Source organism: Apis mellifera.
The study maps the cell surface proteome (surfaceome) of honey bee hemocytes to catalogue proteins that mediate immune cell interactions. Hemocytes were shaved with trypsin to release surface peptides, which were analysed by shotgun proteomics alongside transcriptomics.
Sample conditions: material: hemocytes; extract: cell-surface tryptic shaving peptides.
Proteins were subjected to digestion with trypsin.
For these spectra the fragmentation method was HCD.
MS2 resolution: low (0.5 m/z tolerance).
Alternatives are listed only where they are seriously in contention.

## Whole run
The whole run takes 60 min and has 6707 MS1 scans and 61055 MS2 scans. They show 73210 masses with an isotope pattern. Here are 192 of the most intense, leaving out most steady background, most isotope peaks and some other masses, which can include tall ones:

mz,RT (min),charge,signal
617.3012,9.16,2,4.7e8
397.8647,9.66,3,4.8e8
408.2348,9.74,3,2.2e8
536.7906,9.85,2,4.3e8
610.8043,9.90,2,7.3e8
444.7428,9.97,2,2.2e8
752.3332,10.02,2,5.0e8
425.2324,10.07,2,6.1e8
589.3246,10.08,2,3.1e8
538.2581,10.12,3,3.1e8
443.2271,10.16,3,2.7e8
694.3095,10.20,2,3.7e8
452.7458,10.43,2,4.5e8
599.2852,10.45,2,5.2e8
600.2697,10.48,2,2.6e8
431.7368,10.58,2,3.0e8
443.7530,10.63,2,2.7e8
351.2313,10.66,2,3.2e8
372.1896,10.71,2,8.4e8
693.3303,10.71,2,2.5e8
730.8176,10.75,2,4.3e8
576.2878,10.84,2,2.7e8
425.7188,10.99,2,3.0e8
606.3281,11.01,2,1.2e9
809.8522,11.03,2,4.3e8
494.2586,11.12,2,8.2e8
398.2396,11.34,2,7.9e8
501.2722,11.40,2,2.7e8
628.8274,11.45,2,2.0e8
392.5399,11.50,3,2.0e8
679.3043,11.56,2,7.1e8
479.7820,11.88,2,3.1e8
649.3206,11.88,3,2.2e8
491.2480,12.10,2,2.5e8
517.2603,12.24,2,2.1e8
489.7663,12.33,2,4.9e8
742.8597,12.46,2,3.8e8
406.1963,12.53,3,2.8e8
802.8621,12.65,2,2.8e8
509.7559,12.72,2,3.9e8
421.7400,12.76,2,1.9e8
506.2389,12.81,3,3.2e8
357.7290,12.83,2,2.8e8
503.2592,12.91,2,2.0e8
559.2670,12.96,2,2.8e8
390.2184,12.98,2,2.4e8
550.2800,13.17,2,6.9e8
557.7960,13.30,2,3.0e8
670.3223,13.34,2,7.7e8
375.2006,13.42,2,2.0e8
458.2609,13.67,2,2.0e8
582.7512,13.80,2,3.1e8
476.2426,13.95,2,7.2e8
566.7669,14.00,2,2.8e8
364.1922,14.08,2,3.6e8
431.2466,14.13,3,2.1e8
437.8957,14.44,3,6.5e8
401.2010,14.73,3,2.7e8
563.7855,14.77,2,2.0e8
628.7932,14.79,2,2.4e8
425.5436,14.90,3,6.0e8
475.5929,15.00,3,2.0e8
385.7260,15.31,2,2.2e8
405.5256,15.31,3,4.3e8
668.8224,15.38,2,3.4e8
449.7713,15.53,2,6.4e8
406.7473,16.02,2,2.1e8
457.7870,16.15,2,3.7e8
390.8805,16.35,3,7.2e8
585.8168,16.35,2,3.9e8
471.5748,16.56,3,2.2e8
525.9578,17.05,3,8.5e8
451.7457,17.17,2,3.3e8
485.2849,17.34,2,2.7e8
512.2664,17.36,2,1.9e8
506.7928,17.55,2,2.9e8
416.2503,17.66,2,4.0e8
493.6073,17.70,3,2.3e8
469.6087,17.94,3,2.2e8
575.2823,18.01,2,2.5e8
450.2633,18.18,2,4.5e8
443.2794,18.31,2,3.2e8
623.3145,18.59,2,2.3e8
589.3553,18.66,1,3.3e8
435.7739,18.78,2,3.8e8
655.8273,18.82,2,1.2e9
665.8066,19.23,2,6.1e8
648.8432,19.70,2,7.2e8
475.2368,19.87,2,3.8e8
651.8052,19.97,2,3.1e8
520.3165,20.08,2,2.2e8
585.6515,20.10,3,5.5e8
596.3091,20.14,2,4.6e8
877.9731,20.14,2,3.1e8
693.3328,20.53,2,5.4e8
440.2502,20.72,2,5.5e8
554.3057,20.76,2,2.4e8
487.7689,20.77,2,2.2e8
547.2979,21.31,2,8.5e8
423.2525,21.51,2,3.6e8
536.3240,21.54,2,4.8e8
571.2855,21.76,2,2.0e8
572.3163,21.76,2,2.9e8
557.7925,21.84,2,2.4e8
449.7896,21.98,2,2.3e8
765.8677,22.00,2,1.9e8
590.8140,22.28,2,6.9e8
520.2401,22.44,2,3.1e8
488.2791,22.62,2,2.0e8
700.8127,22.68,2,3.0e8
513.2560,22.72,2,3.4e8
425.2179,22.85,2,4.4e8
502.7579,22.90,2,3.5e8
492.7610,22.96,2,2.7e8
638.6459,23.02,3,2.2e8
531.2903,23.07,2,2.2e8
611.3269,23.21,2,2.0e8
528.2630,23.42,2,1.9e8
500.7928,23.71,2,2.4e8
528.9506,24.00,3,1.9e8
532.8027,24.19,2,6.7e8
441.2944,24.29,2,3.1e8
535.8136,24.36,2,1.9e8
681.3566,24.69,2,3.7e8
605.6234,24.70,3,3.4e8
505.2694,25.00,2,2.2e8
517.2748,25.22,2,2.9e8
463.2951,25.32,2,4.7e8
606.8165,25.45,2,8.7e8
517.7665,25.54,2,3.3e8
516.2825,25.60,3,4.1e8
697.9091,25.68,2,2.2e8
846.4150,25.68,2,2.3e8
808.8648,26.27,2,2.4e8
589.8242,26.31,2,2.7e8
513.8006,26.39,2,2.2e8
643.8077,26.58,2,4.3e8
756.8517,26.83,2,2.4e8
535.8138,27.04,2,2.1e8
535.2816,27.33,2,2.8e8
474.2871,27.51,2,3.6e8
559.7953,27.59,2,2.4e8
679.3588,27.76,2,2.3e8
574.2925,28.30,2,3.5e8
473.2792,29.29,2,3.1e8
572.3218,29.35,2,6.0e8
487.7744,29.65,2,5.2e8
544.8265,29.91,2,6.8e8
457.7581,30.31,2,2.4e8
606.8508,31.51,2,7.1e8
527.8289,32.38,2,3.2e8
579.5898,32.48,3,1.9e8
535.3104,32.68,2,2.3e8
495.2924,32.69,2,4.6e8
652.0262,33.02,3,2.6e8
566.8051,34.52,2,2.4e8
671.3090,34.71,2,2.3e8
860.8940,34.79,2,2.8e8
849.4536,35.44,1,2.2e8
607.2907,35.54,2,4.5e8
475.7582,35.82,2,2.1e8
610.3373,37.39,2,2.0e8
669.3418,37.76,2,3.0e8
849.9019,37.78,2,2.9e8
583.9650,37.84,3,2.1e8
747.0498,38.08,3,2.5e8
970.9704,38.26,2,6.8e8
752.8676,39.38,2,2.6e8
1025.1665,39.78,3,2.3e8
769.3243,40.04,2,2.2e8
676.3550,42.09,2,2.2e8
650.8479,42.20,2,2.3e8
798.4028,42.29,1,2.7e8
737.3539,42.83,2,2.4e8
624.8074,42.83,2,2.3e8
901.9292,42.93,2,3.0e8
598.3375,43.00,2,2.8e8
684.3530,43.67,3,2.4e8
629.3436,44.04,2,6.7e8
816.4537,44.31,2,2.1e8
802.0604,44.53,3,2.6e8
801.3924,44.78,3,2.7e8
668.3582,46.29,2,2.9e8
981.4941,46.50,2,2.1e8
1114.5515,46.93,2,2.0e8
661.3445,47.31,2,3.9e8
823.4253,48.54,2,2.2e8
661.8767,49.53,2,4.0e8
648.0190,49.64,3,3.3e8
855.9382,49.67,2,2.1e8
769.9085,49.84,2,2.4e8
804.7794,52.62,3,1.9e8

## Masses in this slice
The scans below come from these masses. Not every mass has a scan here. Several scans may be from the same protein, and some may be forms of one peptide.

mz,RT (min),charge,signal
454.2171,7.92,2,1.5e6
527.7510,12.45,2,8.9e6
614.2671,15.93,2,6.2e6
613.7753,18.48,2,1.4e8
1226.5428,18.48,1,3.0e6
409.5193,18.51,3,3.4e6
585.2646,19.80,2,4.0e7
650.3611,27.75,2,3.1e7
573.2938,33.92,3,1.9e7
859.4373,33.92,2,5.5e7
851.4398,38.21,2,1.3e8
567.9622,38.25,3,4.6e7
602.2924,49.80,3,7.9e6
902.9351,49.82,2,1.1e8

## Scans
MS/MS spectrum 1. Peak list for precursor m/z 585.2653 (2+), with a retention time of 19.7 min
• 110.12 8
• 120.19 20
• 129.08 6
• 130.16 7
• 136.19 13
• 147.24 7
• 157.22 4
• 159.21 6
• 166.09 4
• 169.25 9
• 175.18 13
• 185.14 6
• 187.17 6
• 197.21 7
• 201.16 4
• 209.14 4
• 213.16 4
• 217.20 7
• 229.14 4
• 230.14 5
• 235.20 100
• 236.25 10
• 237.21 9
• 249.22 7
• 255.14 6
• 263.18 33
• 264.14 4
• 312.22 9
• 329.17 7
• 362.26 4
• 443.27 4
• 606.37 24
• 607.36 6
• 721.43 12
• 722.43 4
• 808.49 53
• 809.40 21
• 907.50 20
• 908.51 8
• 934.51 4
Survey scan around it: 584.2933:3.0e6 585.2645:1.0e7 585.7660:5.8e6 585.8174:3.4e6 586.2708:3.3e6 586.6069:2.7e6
Peaks accounted for:
- immonium F, 120.19
- immonium Y, 136.19
- y1-H2O+, 157.22
- y1+, 175.18
- a2+, 235.20
- y2-NH3+, 255.14
- b2+, 263.18
- y3-NH3+, 312.22
- y3+, 329.17
- b3+, 362.26
- y4+, 443.27
- y5+, 606.37
- y5+ isotope, 607.36
- y6+, 721.43
- y6+ isotope, 722.43
- y7+, 808.49
- y7+ isotope, 809.40
- y8+, 907.50
- y8+ isotope, 908.51
Suggested sequence: DFVSDYNGPR (99%)
From: Protein disulfide-isomerase (LOC409911, A0A7M7TFL1)

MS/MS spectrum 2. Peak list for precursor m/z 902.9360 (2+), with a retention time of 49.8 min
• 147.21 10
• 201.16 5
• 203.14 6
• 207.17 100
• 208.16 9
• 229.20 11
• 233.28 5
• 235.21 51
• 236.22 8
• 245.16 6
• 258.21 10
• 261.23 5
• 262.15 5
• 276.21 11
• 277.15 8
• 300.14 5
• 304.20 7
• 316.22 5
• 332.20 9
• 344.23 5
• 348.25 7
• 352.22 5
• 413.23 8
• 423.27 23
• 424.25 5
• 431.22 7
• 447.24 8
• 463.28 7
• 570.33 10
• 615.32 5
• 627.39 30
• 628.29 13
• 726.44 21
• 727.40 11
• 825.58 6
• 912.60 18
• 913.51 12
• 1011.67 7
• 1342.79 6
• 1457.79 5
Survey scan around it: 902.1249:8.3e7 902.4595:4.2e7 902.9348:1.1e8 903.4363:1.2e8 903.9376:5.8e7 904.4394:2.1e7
Peaks accounted for:
- y1+, 147.21
- a2+, 207.17
- b2+, 235.21
- y2-H2O+, 258.21
- y2+, 276.21
- b3+, 348.25
- y3+, 423.27
- y3+ isotope, 424.25
- b4+, 463.28
- y4+, 570.33
- y5+, 627.39
- y5+ isotope, 628.29
- y6+, 726.44
- y6+ isotope, 727.40
- y7+, 825.58
- y8+, 912.60
- y8+ isotope, 913.51
- y9+, 1011.67
- y12+, 1342.79
- y13+, 1457.79
Suggested sequence: SFLDSDEVSVVGFFEK (99%)
From: Protein disulfide-isomerase (LOC409911, A0A7M7TFL1)

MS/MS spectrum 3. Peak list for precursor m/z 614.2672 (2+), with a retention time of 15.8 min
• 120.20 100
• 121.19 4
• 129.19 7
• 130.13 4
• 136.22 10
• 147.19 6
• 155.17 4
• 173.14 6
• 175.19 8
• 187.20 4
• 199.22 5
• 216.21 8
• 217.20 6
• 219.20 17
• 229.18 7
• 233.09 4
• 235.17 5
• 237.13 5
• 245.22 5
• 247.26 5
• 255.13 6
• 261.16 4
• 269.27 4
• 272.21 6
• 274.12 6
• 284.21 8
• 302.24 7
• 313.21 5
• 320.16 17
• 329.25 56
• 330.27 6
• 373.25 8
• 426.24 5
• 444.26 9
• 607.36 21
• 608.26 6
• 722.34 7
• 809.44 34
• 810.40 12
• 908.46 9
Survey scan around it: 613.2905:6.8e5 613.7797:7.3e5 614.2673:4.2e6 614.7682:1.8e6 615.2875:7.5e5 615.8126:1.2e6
Peaks accounted for:
- immonium F, 120.20
- immonium Y, 136.22
- b2-H2O+, 155.17
- b2+, 173.14
- y1+, 175.19
- y2-NH3+, 255.13
- y2+, 272.21
- b3-H2O+, 302.24
- b3+, 320.16
- y3+, 329.25
- y4-H2O+, 426.24
- y4+, 444.26
- y5+, 607.36
- y5+ isotope, 608.26
- y6+, 722.34
- y7+, 809.44
- y7+ isotope, 810.40
- y8+, 908.46
Suggested sequence: GDFVSDYN[Deamidated]GPR (95%)
From: Protein disulfide-isomerase (LOC409911, A0A7M7TFL1)

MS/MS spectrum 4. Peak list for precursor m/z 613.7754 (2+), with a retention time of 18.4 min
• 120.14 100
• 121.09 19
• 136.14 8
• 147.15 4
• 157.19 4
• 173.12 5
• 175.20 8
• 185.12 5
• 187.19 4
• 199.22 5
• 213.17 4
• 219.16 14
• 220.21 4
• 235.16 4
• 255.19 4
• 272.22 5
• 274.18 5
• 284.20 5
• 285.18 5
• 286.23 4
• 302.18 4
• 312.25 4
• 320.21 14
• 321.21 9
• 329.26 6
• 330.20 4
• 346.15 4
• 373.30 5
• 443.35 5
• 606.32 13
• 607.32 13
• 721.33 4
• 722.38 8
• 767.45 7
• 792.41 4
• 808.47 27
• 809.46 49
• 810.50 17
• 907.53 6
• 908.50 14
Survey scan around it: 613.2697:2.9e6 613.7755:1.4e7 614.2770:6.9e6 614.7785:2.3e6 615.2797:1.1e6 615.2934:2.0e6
Relative to scan 3, the neutral mass is about 0.98 Da lighter. Shared peaks include scan 3's b2+, b3+, y1+, y2+ and y3+.
Peaks accounted for:
- immonium F, 120.14
- immonium Y, 136.14
- y1-H2O+, 157.19
- b2+, 173.12
- y1+, 175.20
- y2-NH3+, 255.19
- y2+, 272.22
- b3-H2O+, 302.18
- y3-NH3+, 312.25
- b3+, 320.21
- y3+, 329.26
- y4+, 443.35
- y5+, 606.32
- y6+, 721.33
- y7+, 808.47
- y8+, 907.53
Suggested sequence: GDFVSDYNGPR (99%)
From: Protein disulfide-isomerase (LOC409911, A0A7M7TFL1)

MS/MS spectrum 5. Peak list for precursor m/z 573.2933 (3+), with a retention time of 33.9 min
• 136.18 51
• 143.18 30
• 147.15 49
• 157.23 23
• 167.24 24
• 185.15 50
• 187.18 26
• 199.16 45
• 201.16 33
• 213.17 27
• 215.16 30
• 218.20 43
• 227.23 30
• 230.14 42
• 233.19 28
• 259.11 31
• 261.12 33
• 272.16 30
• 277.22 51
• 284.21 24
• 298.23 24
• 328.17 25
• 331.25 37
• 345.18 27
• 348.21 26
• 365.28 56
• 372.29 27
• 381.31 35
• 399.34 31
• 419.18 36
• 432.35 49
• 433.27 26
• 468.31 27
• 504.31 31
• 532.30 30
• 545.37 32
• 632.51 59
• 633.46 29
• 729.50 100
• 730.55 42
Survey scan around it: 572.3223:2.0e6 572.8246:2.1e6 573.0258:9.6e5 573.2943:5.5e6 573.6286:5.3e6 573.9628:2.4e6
Peaks accounted for:
- b2+, 143.18
- y1+, 147.15
- y2+, 218.20
- b3+, 272.16
- y3+, 331.25
- y7++, 365.28
- b4+, 419.18
- y4+, 432.35
- b5+, 532.30
- y5+, 545.37
- y6+, 632.51
- y6+ isotope, 633.46
- y7+, 729.50
- y7+ isotope, 730.55
Suggested sequence: AAEM[Oxidation]LLDNDPSITLAK (99%)
From: Protein disulfide-isomerase (LOC409911, A0A7M7TFL1)

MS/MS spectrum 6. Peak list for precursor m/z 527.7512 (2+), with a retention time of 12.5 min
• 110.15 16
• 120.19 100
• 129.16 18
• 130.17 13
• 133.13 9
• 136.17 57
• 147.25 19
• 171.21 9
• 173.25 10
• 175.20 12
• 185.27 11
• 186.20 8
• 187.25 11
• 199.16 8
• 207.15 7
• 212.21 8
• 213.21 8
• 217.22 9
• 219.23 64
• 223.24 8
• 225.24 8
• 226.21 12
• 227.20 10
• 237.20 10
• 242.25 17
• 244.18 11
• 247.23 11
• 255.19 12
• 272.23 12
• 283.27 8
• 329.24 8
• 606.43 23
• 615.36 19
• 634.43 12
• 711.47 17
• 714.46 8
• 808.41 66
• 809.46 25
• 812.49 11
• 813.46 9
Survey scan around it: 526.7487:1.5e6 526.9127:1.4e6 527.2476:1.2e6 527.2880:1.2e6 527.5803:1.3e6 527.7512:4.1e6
Relative to scan 1, this peptide measures about 115.03 Da lighter. The peaks in common include scan 1's y1+, y3+, y5+ and y7+. Moved by the same mass: scan 1's b3+ to 247.23 (b2+ here).
Peaks accounted for:
- immonium Y, 136.17
- y1+, 175.20
- a2+, 219.23
- b2+, 247.23
- y2-NH3+, 255.19
- y2+, 272.23
- y3+, 329.24
- y5+, 606.43
- y7+, 808.41
- y7+ isotope, 809.46
Suggested sequence: FVSDYNGPR (99%)
From: Protein disulfide-isomerase (LOC409911, A0A7M7TFL1)

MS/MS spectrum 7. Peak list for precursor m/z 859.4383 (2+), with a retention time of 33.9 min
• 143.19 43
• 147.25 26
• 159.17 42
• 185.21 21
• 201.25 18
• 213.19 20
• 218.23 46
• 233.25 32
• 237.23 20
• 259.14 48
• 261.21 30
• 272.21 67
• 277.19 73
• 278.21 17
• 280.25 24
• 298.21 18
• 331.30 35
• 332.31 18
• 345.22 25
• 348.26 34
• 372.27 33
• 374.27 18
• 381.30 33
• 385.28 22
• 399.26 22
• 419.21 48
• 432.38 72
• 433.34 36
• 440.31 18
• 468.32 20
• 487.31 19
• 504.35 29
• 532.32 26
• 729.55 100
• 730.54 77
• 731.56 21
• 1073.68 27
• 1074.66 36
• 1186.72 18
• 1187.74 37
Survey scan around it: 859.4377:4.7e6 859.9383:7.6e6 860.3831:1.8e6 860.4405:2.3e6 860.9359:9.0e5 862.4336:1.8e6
Same neutral mass as scan 5, in a different charge state and at about the same time. Recurring here: scan 5's b3+, b4+, b5+, y1+, y2+, y3+, y4+ and y7+.
Peaks accounted for:
- b2+, 143.19
- y1+, 147.25
- y2-NH3+, 201.25
- y2+, 218.23
- b3+, 272.21
- y3+, 331.30
- b4+, 419.21
- y4+, 432.38
- a5+, 504.35
- b5+, 532.32
- y7+, 729.55
- y10+, 1073.68
- y11+, 1186.72
Suggested sequence: AAEM[Oxidation]LLDNDPSITLAK (99%)
From: Protein disulfide-isomerase (LOC409911, A0A7M7TFL1)

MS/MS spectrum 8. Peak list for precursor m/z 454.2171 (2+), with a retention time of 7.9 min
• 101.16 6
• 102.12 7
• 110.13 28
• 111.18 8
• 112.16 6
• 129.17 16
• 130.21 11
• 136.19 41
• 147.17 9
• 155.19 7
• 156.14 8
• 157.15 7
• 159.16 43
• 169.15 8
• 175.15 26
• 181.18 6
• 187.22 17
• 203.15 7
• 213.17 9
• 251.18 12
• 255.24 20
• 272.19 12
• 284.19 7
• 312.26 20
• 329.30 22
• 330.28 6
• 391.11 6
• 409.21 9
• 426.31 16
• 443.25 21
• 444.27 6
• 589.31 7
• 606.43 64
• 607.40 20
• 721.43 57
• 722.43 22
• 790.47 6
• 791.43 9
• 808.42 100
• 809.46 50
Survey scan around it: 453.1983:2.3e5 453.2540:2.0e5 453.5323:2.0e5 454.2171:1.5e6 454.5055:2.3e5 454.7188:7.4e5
Against scan 6, the neutral mass is about 147.07 Da lighter. The peaks in common include scan 6's y1+, y2+, y3+, y5+ and y7+.
Peaks accounted for:
- immonium Y, 136.19
- a2+, 159.16
- b2-H2O+, 169.15
- y1+, 175.15
- b2+, 187.22
- y2-NH3+, 255.24
- y2+, 272.19
- b3-H2O+, 284.19
- y3-NH3+, 312.26
- y3+, 329.30
- y4-NH3+, 426.31
- y4+, 443.25
- y4+ isotope, 444.27
- y5-NH3+, 589.31
- y5+, 606.43
- y5+ isotope, 607.40
- y6+, 721.43
- y6+ isotope, 722.43
- y7-H2O+, 790.47
- y7-NH3+, 791.43
- y7+, 808.42
- y7+ isotope, 809.46
Suggested sequence: VSDYNGPR (99%)
From: Protein disulfide-isomerase (LOC409911, A0A7M7TFL1)

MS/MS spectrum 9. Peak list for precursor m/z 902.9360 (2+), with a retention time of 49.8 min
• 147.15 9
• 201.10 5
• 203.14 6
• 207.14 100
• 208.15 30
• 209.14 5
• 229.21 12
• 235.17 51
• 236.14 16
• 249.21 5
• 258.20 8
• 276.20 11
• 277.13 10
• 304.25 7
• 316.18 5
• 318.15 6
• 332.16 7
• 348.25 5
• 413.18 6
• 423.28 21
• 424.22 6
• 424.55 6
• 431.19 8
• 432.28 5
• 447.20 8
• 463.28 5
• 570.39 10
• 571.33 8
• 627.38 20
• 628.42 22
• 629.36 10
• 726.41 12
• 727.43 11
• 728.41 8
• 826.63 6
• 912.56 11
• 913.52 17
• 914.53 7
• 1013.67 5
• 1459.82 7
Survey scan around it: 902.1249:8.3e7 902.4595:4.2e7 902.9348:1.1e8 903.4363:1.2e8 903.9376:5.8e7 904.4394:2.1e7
Same precursor as scan 2 and at about the same time. Shared peaks include scan 2's b4+, y1+, y2+, y3+, y4+, y5+, y6+ and y8+.
Peaks accounted for:
- y1+, 147.15
- a2+, 207.14
- b2+, 235.17
- y2-H2O+, 258.20
- y2+, 276.20
- b3+, 348.25
- y3+, 423.28
- y3+ isotope, 424.22
- b4+, 463.28
- y4+, 570.39
- y5+, 627.38
- y11++, 628.42
- y6+, 726.41
- y8+, 912.56
Suggested sequence: SFLDSDEVSVVGFFEK (99%)
From: Protein disulfide-isomerase (LOC409911, A0A7M7TFL1)

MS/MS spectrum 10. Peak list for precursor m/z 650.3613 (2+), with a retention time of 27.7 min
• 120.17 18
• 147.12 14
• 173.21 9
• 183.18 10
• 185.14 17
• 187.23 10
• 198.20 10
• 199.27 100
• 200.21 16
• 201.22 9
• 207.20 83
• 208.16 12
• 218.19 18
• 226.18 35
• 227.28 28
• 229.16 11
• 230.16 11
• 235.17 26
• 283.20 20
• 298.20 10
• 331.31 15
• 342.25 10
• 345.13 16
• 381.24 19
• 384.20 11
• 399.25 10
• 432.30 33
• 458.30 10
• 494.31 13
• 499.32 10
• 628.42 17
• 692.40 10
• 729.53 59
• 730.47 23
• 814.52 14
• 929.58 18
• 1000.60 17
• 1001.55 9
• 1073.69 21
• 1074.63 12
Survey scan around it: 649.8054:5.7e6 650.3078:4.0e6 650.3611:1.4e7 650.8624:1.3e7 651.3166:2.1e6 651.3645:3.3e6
Against scan 5, the neutral mass is about 418.15 Da lighter. Shared peaks include scan 5's y1+, y2+, y3+, y4+ and y7+.
Peaks accounted for:
- y1+, 147.12
- a2+, 199.27
- y2+, 218.19
- b2+, 227.28
- y3+, 331.31
- b3+, 342.25
- y4+, 432.30
- y7+, 729.53
- y7+ isotope, 730.47
- y10+, 1073.69
- y10+ isotope, 1074.63
Suggested sequence: LLDNDPSITLAK (99%)
From: Protein disulfide-isomerase (LOC409911, A0A7M7TFL1)

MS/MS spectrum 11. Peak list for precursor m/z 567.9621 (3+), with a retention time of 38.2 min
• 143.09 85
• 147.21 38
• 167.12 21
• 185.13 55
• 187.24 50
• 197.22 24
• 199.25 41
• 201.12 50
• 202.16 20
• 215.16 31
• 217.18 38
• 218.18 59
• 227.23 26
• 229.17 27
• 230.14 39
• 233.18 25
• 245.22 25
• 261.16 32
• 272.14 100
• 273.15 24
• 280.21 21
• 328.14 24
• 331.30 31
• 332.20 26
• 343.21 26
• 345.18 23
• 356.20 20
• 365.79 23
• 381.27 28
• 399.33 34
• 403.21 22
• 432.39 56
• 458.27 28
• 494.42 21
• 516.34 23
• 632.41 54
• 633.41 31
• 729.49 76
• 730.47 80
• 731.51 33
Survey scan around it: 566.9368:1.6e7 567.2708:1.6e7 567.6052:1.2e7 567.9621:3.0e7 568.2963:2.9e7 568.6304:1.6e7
Against scan 5, this peptide measures about 15.99 Da lighter. The peaks in common include that scan's b2+, b3+, y1+, y2+, y3+, y4+, y6+ and y7+. Moved by the same mass: scan 5's b4+ to 403.21, b5+ to 516.34.
Peaks accounted for:
- b2+, 143.09
- y1+, 147.21
- y2+, 218.18
- b3+, 272.14
- y3+, 331.30
- b4+, 403.21
- y4+, 432.39
- b5+, 516.34
- y6+, 632.41
- y7+, 729.49
Suggested sequence: AAEMLLDNDPSITLAK (99%)
From: Protein disulfide-isomerase (LOC409911, A0A7M7TFL1)

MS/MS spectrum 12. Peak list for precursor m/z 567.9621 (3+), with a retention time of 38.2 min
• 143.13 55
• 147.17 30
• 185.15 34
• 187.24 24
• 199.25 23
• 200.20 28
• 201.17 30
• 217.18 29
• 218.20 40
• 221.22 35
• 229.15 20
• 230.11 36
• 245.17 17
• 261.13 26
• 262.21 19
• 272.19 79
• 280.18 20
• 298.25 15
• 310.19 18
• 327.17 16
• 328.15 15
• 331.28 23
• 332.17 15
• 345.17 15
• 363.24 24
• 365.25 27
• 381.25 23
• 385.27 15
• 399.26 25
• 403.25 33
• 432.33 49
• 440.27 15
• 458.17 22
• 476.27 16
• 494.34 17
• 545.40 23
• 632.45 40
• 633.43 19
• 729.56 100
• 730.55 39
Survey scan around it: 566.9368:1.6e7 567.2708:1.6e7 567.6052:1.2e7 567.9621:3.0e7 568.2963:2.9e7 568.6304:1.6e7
The same precursor as scan 11 and at about the same time. The peaks in common include scan 11's b3+, b4+, y1+, y2+, y3+, y4+, y6+ and y7+.
Peaks accounted for:
- b2+, 143.13
- y1+, 147.17
- y2-H2O+, 200.20
- y2-NH3+, 201.17
- y2+, 218.20
- b3+, 272.19
- y3+, 331.28
- y7++, 365.25
- b4-H2O+, 385.27
- b4+, 403.25
- y4+, 432.33
- y5+, 545.40
- y6+, 632.45
- y6+ isotope, 633.43
- y7+, 729.56
- y7+ isotope, 730.55
Suggested sequence: AAEMLLDNDPSITLAK (99%)
From: Protein disulfide-isomerase (LOC409911, A0A7M7TFL1)

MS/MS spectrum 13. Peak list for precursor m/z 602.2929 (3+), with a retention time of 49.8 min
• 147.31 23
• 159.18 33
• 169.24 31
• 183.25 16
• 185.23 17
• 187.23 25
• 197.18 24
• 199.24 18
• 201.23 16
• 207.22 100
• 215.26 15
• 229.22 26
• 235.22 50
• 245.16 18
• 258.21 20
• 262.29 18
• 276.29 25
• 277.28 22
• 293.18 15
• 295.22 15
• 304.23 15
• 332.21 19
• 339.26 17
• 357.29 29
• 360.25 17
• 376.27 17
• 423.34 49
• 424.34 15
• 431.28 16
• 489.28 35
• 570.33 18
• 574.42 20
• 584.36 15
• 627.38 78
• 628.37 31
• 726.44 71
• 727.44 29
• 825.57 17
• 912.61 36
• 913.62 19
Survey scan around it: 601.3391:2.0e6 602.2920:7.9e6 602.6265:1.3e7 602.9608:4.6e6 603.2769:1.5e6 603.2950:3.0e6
The same neutral mass as scan 2, at another charge and at about the same time. Shared peaks include that scan's y1+, y2+, y3+, y4+, y5+, y6+, y7+ and y8+.
Peaks accounted for:
- y1+, 147.31
- a2+, 207.22
- b2+, 235.22
- y2-H2O+, 258.21
- y2+, 276.29
- y3+, 423.34
- y3+ isotope, 424.34
- y4+, 570.33
- y5+, 627.38
- y6+, 726.44
- y6+ isotope, 727.44
- y7+, 825.57
- y8+, 912.61
- y8+ isotope, 913.62
Suggested sequence: SFLDSDEVSVVGFFEK (99%)
From: Protein disulfide-isomerase (LOC409911, A0A7M7TFL1)

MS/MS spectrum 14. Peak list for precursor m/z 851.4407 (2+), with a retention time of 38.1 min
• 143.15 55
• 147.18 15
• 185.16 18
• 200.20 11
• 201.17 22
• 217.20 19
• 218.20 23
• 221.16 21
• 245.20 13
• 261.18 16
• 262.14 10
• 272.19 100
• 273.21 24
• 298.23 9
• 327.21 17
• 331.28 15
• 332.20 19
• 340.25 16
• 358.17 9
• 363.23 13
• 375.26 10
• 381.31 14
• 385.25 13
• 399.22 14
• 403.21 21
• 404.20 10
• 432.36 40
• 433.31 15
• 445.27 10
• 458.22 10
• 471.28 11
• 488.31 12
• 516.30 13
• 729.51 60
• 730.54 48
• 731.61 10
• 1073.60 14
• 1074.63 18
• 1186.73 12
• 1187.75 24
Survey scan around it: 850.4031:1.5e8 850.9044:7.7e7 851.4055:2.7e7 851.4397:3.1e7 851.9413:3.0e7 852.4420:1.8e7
The same neutral mass as scan 11, in a different charge state and at about the same time. The peaks in common include that scan's b3+, b4+, b5+, y1+, y2+, y3+, y4+ and y7+.
Peaks accounted for:
- b2+, 143.15
- y1+, 147.18
- y2-H2O+, 200.20
- y2-NH3+, 201.17
- y2+, 218.20
- b3+, 272.19
- y3+, 331.28
- a4+, 375.26
- b4-H2O+, 385.25
- b4+, 403.21
- y4+, 432.36
- y4+ isotope, 433.31
- a5+, 488.31
- b5+, 516.30
- y7+, 729.51
- y10+, 1073.60
- y11+, 1186.73
Suggested sequence: AAEMLLDNDPSITLAK (99%)
From: Protein disulfide-isomerase (LOC409911, A0A7M7TFL1)

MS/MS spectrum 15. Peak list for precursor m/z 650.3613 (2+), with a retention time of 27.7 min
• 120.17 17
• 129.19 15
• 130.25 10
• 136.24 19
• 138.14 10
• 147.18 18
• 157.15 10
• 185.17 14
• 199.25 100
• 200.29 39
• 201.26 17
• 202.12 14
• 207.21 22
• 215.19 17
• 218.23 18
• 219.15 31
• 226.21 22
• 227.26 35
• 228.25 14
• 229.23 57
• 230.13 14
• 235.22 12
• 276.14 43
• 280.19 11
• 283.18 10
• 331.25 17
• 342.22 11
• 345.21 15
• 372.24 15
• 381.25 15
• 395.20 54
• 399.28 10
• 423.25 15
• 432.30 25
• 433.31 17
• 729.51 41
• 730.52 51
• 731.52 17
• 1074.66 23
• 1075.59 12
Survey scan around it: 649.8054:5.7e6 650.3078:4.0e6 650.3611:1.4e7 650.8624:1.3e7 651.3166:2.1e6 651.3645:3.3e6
The same precursor as scan 10 and at about the same time. The peaks in common include scan 10's b2+, b3+, y1+, y2+, y3+, y4+ and y7+.
Peaks accounted for:
- y1-H2O+, 129.19
- y1+, 147.18
- a2+, 199.25
- y2+, 218.23
- b2+, 227.26
- y3+, 331.25
- b3+, 342.22
- y4+, 432.30
- y7+, 729.51
Suggested sequence: LLDNDPSITLAK (99%)
From: Protein disulfide-isomerase (LOC409911, A0A7M7TFL1)

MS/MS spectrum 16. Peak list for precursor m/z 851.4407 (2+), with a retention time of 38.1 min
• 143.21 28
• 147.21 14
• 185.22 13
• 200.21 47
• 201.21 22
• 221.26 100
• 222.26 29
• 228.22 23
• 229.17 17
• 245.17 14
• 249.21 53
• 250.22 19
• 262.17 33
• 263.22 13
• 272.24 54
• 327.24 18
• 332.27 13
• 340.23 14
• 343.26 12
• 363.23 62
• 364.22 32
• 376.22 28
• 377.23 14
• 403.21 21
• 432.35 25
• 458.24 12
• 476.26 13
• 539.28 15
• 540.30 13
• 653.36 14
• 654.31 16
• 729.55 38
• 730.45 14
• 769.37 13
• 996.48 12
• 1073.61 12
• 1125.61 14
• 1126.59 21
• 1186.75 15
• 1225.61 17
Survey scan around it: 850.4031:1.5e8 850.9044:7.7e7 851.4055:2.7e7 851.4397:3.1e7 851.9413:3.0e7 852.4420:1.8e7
The same precursor as scan 14 and at about the same time. Recurring here: scan 14's b2+, b3+, b4+, y1+, y4+, y7+, y10+ and y11+.
Peaks accounted for:
- b2+, 143.21
- y1+, 147.21
- y2-H2O+, 200.21
- b3+, 272.24
- b4+, 403.21
- y4+, 432.35
- y7+, 729.55
- y7+ isotope, 730.45
- y10+, 1073.61
- y11+, 1186.75
Suggested sequence: AAEMLLDNDPSITLAK (99%)
From: Protein disulfide-isomerase (LOC409911, A0A7M7TFL1)

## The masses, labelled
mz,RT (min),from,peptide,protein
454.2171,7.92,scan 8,VSDYNGPR,Protein disulfide-isomerase (A0A7M7TFL1)
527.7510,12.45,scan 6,FVSDYNGPR,Protein disulfide-isomerase (A0A7M7TFL1)
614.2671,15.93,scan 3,GDFVSDYN[Deamidated]GPR,Protein disulfide-isomerase (A0A7M7TFL1)
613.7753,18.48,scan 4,GDFVSDYNGPR,Protein disulfide-isomerase (A0A7M7TFL1)
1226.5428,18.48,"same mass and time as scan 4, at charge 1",GDFVSDYNGPR,Protein disulfide-isomerase (A0A7M7TFL1)
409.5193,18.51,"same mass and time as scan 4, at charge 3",GDFVSDYNGPR,Protein disulfide-isomerase (A0A7M7TFL1)
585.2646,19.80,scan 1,DFVSDYNGPR,Protein disulfide-isomerase (A0A7M7TFL1)
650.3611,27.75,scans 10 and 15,LLDNDPSITLAK,Protein disulfide-isomerase (A0A7M7TFL1)
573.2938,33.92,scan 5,AAEM[Oxidation]LLDNDPSITLAK,Protein disulfide-isomerase (A0A7M7TFL1)
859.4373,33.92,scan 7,AAEM[Oxidation]LLDNDPSITLAK,Protein disulfide-isomerase (A0A7M7TFL1)
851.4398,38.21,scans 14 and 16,AAEMLLDNDPSITLAK,Protein disulfide-isomerase (A0A7M7TFL1)
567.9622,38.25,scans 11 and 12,AAEMLLDNDPSITLAK,Protein disulfide-isomerase (A0A7M7TFL1)
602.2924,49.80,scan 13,SFLDSDEVSVVGFFEK,Protein disulfide-isomerase (A0A7M7TFL1)
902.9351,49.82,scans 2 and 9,SFLDSDEVSVVGFFEK,Protein disulfide-isomerase (A0A7M7TFL1)

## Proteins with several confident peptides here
- Scans 1, 2, 3, 4, 5, 6, 7, 8, 9, 10, 11, 12, 13, 14, 15 and 16: 7 peptides of Protein disulfide-isomerase (LOC409911, A0A7M7TFL1). These scans cover residues 63-78, 106-116 and 144-159 of its 490 residues.